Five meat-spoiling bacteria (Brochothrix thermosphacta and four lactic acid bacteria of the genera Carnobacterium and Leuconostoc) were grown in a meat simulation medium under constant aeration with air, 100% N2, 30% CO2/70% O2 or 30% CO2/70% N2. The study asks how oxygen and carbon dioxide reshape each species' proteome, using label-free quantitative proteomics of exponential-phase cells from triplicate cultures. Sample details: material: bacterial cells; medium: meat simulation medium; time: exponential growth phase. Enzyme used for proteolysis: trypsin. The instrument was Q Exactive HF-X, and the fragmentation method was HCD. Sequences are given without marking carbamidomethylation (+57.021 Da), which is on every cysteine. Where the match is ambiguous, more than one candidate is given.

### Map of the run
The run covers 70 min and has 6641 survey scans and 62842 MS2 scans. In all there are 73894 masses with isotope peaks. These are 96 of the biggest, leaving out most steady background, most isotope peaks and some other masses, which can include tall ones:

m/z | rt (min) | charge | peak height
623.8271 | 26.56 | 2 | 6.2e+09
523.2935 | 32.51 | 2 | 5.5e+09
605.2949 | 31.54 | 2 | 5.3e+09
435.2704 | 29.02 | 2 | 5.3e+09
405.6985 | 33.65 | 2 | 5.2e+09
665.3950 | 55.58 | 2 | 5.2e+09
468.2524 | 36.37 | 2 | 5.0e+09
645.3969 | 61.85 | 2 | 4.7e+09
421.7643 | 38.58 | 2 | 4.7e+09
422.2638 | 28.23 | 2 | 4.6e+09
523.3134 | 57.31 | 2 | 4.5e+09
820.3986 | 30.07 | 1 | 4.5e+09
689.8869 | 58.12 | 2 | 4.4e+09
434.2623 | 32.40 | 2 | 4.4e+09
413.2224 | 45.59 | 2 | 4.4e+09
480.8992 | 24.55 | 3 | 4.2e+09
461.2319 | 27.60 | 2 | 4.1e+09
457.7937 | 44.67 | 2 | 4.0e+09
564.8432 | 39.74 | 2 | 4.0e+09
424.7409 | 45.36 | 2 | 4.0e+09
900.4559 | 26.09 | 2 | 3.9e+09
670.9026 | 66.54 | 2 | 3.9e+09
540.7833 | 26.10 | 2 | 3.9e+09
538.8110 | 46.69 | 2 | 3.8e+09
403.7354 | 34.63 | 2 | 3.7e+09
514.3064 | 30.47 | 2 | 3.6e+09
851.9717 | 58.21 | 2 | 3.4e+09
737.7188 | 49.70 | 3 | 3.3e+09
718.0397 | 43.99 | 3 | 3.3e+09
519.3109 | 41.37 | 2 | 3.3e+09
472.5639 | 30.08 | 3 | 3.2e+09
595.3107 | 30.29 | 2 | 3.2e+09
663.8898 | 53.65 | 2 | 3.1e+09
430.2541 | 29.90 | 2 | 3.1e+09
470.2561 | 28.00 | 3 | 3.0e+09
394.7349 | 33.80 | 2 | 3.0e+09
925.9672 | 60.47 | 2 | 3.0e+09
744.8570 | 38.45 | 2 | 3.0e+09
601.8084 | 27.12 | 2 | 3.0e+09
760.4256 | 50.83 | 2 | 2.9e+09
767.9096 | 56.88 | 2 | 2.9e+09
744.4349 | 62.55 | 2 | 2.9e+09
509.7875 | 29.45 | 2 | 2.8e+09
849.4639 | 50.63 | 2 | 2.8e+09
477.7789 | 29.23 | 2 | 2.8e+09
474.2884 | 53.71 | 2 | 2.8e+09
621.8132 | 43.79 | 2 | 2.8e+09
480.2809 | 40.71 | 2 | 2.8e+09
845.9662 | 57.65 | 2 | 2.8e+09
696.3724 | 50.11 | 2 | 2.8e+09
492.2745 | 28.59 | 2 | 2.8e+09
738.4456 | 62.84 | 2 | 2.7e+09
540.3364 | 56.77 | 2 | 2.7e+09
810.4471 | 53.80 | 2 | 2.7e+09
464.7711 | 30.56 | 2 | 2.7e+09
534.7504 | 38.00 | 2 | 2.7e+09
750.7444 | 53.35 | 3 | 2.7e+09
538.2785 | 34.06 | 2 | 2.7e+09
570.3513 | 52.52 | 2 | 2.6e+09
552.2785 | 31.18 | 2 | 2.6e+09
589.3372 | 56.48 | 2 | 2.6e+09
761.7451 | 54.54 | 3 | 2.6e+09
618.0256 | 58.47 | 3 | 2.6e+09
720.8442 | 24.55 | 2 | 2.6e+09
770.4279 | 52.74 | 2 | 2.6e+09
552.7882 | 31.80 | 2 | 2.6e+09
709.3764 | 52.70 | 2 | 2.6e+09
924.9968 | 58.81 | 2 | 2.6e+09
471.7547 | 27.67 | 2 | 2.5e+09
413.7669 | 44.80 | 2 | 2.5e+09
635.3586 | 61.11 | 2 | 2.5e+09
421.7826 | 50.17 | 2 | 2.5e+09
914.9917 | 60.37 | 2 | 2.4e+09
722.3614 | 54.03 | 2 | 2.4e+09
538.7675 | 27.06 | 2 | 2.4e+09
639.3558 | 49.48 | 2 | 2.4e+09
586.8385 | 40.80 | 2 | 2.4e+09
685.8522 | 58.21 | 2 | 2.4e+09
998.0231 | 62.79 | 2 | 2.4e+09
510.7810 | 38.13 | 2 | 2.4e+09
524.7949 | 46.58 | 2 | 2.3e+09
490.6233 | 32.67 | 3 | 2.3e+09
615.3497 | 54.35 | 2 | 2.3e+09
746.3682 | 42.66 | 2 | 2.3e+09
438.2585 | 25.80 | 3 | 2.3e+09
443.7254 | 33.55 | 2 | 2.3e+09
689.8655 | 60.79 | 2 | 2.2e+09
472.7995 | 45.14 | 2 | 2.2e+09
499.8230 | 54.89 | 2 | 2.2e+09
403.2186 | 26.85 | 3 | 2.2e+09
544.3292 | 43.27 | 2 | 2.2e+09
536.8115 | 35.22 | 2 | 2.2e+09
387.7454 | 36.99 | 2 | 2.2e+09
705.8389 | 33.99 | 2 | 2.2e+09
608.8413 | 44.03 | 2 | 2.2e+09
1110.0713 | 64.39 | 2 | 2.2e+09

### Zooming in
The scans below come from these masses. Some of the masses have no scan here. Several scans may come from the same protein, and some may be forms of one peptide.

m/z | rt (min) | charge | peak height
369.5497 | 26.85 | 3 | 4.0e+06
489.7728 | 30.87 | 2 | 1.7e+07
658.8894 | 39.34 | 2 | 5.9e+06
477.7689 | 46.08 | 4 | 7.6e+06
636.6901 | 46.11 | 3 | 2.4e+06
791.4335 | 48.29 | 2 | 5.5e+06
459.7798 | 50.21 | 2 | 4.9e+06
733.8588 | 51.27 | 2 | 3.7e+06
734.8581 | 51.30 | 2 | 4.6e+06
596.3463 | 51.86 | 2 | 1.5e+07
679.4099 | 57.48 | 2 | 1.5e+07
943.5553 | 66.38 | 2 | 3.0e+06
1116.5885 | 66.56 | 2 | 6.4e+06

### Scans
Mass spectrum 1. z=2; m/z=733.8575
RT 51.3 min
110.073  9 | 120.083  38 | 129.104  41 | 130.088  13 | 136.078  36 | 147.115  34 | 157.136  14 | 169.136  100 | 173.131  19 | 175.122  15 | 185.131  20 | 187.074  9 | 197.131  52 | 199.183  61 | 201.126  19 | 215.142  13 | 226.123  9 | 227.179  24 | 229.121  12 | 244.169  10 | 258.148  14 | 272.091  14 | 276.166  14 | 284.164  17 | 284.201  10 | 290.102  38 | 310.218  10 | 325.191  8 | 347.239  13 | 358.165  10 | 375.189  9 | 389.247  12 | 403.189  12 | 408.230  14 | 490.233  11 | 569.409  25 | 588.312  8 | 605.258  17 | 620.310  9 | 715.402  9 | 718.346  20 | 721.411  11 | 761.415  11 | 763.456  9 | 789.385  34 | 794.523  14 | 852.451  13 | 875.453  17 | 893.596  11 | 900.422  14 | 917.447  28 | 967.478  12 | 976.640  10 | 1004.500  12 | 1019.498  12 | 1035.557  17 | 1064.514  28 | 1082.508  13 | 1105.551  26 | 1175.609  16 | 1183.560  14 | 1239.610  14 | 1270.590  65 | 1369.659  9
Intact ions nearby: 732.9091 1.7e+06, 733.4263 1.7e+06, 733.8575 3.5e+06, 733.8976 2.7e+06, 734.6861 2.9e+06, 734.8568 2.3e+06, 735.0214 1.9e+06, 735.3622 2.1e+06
Sequence: SSDLFQAIDEEGR
Confidence: 0.90
Matched peaks: 120.08 = imm. F; 175.12 = y1+; 272.09 = b3-H2O+; 290.10 = b3+; 358.17 = internal IDE; 403.19 = b4+; 490.23 = y4+; 605.26 = y5+; 718.35 = y6+; 789.39 = y7+; 900.42 = y8-NH3+; 917.45 = y8+; 1064.51 = y9+
Probable second peptide in the scan: PVSTDDMFNLATR/2 at m/z 733.85, with 197.13 = b2+; 284.16 = b3+; 721.41 = y6+; 852.45 = y7+; 967.48 = y8+; 1082.51 = y9+; 1183.56 = y10+; 1270.59 = y11+; 1369.66 = y12+

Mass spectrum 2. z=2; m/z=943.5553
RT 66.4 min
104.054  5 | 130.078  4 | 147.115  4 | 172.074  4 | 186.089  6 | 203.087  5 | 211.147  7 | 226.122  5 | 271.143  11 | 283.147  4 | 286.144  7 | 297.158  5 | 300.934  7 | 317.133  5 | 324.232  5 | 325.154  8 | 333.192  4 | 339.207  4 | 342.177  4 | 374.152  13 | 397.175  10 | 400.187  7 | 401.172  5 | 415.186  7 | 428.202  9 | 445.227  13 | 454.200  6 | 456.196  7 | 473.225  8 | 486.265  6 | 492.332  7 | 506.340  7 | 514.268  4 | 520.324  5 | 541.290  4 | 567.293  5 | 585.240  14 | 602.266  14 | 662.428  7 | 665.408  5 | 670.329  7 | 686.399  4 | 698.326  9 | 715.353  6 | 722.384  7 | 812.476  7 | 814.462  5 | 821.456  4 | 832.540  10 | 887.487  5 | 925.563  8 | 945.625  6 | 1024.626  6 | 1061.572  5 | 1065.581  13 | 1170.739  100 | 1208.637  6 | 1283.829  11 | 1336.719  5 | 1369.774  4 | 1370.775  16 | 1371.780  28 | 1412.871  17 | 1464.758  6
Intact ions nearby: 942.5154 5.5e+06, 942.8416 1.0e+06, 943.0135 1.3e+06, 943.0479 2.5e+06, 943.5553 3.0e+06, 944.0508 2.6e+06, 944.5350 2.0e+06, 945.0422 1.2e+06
Sequence: no reliable match

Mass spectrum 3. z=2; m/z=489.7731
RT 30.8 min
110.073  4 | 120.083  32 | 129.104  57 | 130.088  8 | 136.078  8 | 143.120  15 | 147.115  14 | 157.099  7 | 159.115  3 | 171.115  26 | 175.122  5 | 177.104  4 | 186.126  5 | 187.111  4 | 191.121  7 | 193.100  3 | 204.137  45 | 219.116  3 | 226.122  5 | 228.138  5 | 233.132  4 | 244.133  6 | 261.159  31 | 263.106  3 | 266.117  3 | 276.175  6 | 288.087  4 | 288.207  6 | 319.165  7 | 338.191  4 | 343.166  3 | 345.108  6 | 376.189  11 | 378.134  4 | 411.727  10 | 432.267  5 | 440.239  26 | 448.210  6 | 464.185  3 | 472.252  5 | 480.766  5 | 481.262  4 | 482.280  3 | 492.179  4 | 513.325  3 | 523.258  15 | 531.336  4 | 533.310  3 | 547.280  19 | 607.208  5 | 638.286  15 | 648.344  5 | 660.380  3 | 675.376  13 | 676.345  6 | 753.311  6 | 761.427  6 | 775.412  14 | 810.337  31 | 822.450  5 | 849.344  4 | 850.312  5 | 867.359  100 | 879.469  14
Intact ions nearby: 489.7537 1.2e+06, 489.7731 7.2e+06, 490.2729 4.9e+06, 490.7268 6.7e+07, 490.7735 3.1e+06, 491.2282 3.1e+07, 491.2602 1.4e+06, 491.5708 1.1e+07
Sequence: VGFKVEDGK
Confidence: 0.99
Matched peaks: 120.08 = imm. F; 129.10 = a2+; 130.09 = y1-NH3+; 147.12 = y1+; 157.10 = b2+; 186.13 = y2-H2O+; 187.11 = y2-NH3+; 204.14 = y2+; 276.18 = a3+; 319.17 = y3+; 338.19 = y6++; 411.73 = y7++; 432.27 = b4+; 440.24 = y8++; 448.21 = y4+; 480.77 = precursor-H2O++; 481.26 = precursor-NH3++; 513.33 = b5-H2O+; 531.34 = b5+; 547.28 = y5+; 660.38 = b6+; 675.38 = y6+; 775.41 = b7+; 822.45 = y7+; 879.47 = y8+
Probable second peptide in the scan: LGGDDFDNK/2 at m/z 490.73, with 171.12 = b2+; 228.14 = b3+; 261.16 = y2+; 343.17 = b4+; 376.19 = y3+; 523.26 = y4+; 638.29 = y5+; 753.31 = y6+; 810.34 = y7+; 867.36 = y8+

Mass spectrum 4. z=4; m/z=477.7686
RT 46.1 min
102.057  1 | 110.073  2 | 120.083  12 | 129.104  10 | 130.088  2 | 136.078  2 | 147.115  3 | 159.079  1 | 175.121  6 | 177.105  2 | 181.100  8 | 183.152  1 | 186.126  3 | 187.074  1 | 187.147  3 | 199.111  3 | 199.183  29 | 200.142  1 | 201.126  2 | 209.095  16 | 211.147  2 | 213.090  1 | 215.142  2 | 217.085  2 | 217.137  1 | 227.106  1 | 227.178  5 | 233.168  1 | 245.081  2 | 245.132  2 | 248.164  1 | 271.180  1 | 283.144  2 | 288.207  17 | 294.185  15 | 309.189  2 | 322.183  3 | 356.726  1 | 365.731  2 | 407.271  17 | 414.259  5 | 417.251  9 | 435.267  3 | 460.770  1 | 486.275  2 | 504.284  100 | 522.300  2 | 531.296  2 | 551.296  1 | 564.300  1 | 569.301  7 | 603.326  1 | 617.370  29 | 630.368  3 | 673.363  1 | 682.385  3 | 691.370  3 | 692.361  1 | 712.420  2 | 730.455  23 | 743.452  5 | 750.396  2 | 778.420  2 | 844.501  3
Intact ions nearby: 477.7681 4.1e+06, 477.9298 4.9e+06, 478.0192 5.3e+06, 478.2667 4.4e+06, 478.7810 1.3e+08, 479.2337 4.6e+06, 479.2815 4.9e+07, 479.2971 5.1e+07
Sequence: LLDGKPFVVEHSYYIK
Confidence: 0.90
Matched peaks: 102.06 = imm. E; 110.07 = imm. H; 120.08 = imm. F; 129.10 = y1-H2O+; 130.09 = y1-NH3+; 136.08 = imm. Y; 147.12 = y1+; 199.18 = a2+; 227.18 = b2+; 673.36 = y5+; 691.37 = y11++

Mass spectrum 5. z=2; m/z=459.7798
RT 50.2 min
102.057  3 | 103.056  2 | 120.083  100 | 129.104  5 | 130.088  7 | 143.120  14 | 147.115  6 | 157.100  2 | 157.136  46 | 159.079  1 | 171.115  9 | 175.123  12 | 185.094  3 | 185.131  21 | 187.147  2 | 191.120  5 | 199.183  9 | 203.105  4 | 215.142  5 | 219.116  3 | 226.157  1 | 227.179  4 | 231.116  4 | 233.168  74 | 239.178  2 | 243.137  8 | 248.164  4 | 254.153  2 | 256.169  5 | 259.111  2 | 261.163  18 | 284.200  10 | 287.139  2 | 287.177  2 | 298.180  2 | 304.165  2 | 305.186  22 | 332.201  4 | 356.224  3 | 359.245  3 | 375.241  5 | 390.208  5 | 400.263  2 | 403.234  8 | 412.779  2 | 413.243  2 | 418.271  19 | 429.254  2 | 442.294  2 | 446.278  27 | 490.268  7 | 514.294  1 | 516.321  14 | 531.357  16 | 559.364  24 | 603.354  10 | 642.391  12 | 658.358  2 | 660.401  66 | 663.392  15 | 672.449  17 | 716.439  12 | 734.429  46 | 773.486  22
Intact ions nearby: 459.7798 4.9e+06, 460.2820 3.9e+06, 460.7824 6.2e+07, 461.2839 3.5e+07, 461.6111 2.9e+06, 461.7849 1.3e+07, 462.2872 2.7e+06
Sequence: AIAFLVER
Confidence: 0.99
Matched peaks: 102.06 = imm. E; 120.08 = imm. F; 157.14 = a2+; 175.12 = y1+; 185.13 = b2+; 256.17 = b3+; 287.14 = y2-NH3+; 304.17 = y2+; 332.20 = y5++; 375.24 = a4+; 403.23 = b4+; 516.32 = b5+; 663.39 = y5+; 734.43 = y6+

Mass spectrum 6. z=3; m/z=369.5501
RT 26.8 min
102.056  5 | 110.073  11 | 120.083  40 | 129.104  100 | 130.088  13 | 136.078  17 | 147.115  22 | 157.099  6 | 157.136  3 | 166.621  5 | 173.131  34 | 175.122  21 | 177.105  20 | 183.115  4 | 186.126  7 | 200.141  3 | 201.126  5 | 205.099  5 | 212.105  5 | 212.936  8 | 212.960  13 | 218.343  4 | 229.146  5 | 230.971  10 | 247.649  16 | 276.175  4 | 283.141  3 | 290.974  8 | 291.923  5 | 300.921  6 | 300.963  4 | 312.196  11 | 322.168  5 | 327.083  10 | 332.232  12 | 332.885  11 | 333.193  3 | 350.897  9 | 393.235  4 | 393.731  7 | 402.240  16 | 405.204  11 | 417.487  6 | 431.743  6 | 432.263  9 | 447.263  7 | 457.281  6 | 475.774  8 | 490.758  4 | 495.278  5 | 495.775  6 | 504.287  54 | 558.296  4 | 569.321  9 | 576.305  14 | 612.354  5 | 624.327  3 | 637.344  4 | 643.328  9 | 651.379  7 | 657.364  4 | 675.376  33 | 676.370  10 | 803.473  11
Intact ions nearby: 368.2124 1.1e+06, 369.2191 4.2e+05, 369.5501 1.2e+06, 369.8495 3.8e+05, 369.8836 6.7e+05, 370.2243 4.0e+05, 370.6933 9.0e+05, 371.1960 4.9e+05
Relative to scan 3, the neutral mass is about 128.10 Da heavier. Shared peaks include that scan's b2+, b4+ and y1+. Moved by the same mass: that scan's y2+ to 332.23 (y3+ here), y3+ to 447.26 (y4+ here), y4+ to 576.31 (y5+ here), y5+ to 675.38 (y6+ here), y6+ to 803.47 (y7+ here).
Sequence: VGFKVEDGKK
Confidence: 0.99
Matched peaks: 102.06 = imm. E; 120.08 = imm. F; 129.10 = a2+; 130.09 = y1-NH3+; 147.12 = y1+; 157.10 = b2+; 166.62 = y3++; 177.11 = internal GF-CO; 186.13 = internal GK; 205.10 = internal GF; 276.18 = a3+; 332.23 = y3+; 393.24 = y7-H2O++; 393.73 = y7-NH3++; 402.24 = y7++; 432.26 = b4+; 447.26 = y4+; 475.77 = y8++; 495.28 = y9-H2O++; 495.78 = y9-NH3++; 504.29 = y9++; 558.30 = y5-H2O+; 576.31 = y5+; 657.36 = y6-H2O+; 675.38 = y6+; 803.47 = y7+

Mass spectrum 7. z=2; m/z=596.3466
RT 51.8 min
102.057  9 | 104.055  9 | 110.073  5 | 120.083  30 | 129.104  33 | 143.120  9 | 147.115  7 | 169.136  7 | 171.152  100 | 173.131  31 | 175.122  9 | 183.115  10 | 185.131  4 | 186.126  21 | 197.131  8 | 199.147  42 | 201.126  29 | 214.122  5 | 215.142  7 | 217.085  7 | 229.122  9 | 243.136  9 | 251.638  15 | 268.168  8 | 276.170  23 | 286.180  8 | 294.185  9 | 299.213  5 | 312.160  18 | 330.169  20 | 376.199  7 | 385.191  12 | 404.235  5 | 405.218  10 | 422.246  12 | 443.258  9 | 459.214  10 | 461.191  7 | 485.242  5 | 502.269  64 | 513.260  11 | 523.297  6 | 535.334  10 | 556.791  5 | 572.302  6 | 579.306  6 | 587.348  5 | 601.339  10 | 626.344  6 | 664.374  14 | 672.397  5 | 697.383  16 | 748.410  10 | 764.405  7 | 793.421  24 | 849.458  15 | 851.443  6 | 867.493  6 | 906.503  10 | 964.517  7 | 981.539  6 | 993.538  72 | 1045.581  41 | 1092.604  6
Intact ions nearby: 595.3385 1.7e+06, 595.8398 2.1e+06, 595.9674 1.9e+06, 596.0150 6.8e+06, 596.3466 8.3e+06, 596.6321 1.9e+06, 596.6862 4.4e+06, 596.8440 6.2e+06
Sequence: VVSLEEIQFK
Confidence: 0.90
Matched peaks: 102.06 = imm. E; 120.08 = imm. F; 129.10 = y1-H2O+; 147.12 = y1+; 171.15 = a2+; 199.15 = b2+; 268.17 = b3-H2O+; 286.18 = b3+; 294.19 = y2+; 312.16 = internal SLE-H2O; 330.17 = internal SLE; 404.24 = y3-H2O+; 405.22 = y3-NH3+; 422.25 = y3+; 459.21 = internal SLEE; 535.33 = y4+; 664.37 = y5+; 793.42 = y6+; 906.50 = y7+; 993.54 = y8+; 1045.58 = b9+; 1092.60 = y9+

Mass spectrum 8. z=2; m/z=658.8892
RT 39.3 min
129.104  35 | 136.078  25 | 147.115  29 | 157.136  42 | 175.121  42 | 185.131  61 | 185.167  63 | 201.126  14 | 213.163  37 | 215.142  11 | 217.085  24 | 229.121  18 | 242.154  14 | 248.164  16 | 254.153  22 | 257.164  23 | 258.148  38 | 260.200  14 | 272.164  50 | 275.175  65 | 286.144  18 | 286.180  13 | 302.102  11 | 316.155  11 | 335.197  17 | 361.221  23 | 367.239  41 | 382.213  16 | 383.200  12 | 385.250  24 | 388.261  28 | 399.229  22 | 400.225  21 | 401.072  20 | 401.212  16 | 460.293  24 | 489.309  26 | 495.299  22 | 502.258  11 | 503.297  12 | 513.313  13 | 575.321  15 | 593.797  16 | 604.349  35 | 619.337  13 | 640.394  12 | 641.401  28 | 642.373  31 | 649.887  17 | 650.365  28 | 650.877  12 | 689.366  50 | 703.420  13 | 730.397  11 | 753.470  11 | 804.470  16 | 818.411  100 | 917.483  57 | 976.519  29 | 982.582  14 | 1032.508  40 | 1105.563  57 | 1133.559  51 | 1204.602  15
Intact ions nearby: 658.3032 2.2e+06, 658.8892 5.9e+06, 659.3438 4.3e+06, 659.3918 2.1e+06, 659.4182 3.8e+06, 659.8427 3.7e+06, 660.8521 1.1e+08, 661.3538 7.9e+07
Sequence: RLELQLTQSTK
Confidence: 0.90
Matched peaks: 129.10 = y1-H2O+; 147.12 = y1+; 248.16 = y2+; 335.20 = y3+; 382.21 = b3-NH3+; 495.30 = b4-NH3+; 649.89 = precursor-H2O++; 753.47 = b6+; 982.58 = b8+

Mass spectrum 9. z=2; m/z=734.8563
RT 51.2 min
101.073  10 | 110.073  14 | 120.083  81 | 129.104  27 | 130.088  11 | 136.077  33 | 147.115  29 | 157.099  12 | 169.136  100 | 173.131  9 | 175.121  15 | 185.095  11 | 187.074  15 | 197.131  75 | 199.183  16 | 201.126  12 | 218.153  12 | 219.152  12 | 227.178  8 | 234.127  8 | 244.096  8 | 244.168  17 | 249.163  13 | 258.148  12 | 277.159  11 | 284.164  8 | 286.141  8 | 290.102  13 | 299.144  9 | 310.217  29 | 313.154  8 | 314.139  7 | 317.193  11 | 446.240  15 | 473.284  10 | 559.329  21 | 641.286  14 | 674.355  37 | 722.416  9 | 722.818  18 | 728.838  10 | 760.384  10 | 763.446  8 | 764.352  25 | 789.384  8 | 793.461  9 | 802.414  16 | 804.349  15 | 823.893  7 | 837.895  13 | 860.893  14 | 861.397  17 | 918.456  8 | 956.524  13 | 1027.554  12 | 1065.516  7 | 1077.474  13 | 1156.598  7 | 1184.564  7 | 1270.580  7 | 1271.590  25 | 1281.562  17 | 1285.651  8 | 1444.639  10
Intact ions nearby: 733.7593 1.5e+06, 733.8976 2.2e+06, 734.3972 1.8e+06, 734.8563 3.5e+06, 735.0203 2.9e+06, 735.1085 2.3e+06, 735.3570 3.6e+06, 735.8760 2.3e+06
Sequence: no peptide assigned

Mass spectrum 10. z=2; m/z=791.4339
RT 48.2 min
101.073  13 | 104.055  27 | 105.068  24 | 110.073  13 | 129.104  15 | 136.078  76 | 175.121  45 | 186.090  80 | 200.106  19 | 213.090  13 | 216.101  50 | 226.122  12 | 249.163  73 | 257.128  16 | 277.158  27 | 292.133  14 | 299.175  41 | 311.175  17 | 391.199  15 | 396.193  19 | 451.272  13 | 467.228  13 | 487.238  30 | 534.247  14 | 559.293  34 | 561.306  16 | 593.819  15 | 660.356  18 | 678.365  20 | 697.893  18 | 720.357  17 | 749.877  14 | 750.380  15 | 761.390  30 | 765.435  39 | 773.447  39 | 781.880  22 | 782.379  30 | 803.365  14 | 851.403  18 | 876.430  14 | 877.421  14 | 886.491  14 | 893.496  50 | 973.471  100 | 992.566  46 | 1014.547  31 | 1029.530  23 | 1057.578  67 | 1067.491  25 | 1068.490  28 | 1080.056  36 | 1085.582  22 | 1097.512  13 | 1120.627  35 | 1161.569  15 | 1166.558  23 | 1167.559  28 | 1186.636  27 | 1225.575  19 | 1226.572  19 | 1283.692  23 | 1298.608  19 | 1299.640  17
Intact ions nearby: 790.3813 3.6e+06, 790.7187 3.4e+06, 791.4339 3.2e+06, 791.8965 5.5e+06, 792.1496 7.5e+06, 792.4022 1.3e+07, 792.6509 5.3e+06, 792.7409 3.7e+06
Sequence: GQLYQVQGSGIYLR
Confidence: 0.99
Matched peaks: 101.07 = imm. Q; 136.08 = imm. Y; 175.12 = y1+; 186.09 = b2+; 299.18 = b3+; 451.27 = y3+; 765.44 = y7+; 893.50 = y8+; 992.57 = y9+; 1120.63 = y10+; 1283.69 = y11+
Probable second peptide in the scan: QAGVGAM(+15.99)VMSEISER/2 at m/z 790.89, with 200.11 = b2+; 257.13 = b3+; 391.20 = y3+; 720.36 = y6+; 851.40 = y7+; 1097.51 = y9+; 1225.58 = y11+

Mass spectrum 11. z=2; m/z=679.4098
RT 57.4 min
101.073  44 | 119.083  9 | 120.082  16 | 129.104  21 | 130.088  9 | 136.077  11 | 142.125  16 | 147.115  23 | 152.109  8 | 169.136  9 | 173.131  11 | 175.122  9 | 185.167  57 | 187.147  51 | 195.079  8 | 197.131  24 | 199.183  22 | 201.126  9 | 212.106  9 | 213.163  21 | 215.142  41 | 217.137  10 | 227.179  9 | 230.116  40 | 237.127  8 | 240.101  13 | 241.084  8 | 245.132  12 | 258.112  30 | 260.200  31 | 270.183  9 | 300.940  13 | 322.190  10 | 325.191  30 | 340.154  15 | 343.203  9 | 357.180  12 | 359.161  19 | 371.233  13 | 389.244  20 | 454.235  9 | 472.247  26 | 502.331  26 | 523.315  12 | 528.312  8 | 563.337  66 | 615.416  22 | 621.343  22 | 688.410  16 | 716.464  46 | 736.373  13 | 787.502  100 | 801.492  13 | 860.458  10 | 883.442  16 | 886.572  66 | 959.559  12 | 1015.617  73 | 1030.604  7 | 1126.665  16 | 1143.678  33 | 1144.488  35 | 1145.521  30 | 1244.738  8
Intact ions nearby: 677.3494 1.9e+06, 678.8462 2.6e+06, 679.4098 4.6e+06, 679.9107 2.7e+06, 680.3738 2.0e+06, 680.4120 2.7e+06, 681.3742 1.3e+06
Sequence: LTQEVATLLELK
Confidence: 0.99
Matched peaks: 101.07 = imm. Q; 129.10 = y1-H2O+; 130.09 = y1-NH3+; 147.12 = y1+; 187.15 = a2+; 197.13 = b2-H2O+; 199.18 = internal LL-CO; 212.11 = internal TQ-H2O; 215.14 = b2+; 227.18 = internal LL; 230.12 = internal TQ; 240.10 = internal QE-H2O; 258.11 = internal QE; 260.20 = y2+; 325.19 = b3-H2O+; 343.20 = b3+; 357.18 = internal QEV; 359.16 = internal TQE; 371.23 = y3-H2O+; 389.24 = y3+; 454.24 = b4-H2O+; 472.25 = b4+; 502.33 = y4+; 563.34 = y10-H2O++; 615.42 = y5+; 716.46 = y6+; 787.50 = y7+; 886.57 = y8+; 1015.62 = y9+; 1143.68 = y10+

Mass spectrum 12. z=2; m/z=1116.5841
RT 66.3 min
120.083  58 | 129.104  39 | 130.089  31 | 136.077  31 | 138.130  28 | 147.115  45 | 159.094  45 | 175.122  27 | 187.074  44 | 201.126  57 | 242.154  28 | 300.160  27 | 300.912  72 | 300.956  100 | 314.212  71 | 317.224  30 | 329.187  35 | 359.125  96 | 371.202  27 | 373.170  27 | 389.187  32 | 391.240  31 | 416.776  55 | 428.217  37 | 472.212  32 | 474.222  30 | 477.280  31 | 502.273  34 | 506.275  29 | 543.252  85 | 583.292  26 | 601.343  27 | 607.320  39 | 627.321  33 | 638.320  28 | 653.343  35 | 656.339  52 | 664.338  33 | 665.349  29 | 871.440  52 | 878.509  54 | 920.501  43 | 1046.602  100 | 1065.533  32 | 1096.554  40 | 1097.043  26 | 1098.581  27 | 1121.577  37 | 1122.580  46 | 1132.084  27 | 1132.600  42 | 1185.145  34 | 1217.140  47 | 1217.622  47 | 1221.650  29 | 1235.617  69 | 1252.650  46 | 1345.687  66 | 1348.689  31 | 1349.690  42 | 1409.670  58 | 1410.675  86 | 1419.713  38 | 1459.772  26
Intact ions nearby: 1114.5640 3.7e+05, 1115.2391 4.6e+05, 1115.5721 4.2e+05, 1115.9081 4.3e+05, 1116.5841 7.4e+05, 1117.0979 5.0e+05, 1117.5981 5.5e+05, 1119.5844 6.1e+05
Sequence: SLIYFSTAINSNGPIFDIMK as its M+1 isotope
Confidence: 0.40
Also possible: SLIYFSTAIN(+0.98)SNGPIFDIMK (0.30); SLIYFSTAINSN(+0.98)GPIFDIMK (0.25)
The extra dalton could be deamidation or an isotope peak.
Matched peaks for the leading candidate: 120.08 = imm. F; 129.10 = y1-H2O+; 130.09 = y1-NH3+; 136.08 = imm. Y; 147.12 = y1+; 201.13 = b2+; 314.21 = b3+; 391.24 = y3+; 477.28 = b4+; 506.28 = y4+; 653.34 = y5+; 920.50 = y8+; 1121.58 = y10+; 1122.58 = y10+ isotope; 1217.62 = y11-H2O+; 1235.62 = y11+; 1348.69 = y12+; 1349.69 = y12+ isotope; 1419.71 = y13+

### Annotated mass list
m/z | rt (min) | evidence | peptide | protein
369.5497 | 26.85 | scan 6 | VGFKVEDGKK | rplX
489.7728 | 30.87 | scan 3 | VGFKVEDGK | rplX
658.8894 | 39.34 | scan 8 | RLELQLTQSTK | Magnesium transporter CorA family protein (A0AAW9JXF9)
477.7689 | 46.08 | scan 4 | LLDGKPFVVEHSYYIK | GntR family transcriptional regulator (A0AAW9JZL8)
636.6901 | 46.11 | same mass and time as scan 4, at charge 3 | LLDGKPFVVEHSYYIK | GntR family transcriptional regulator (A0AAW9JZL8)
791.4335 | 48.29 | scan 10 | GQLYQVQGSGIYLR | GntR family transcriptional regulator (A0AAW9JZL8)
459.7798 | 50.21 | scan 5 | AIAFLVER | GntR family transcriptional regulator (A0AAW9JZL8)
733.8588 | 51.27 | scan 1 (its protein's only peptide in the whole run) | SSDLFQAIDEEGR | Transposase (A0A1Z5AX24) (rests on one peptide)
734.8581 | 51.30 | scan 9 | unassigned | -
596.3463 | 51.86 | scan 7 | VVSLEEIQFK | GntR family transcriptional regulator (A0AAW9JZL8)
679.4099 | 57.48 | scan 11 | LTQEVATLLELK | GntR family transcriptional regulator (A0AAW9JZL8)
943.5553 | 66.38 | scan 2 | unassigned | -
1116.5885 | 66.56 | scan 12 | SLIYFSTAINSNGPIFDIMK as its M+1 isotope (uncertain) | Magnesium transporter CorA family protein (A0AAW9JXF9)

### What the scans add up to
- Scans 3 and 6: 2 peptides of Large ribosomal subunit protein uL24 (rplX, A0AAW9K5I3). These scans cover residues 81-90 of its 103 residues.
- Scans 4, 5, 7, 10 and 11: 5 peptides of GntR family transcriptional regulator (RAK27_10360, A0AAW9JZL8). These scans cover residues 45-66, 97-106, 131-146 and 185-196 of its 237 residues.
- Scans 8 and 12: 2 peptides of Magnesium transporter CorA family protein (RAK27_06585, A0AAW9JXF9). These scans cover residues 162-172 and 185-204 of its 318 residues.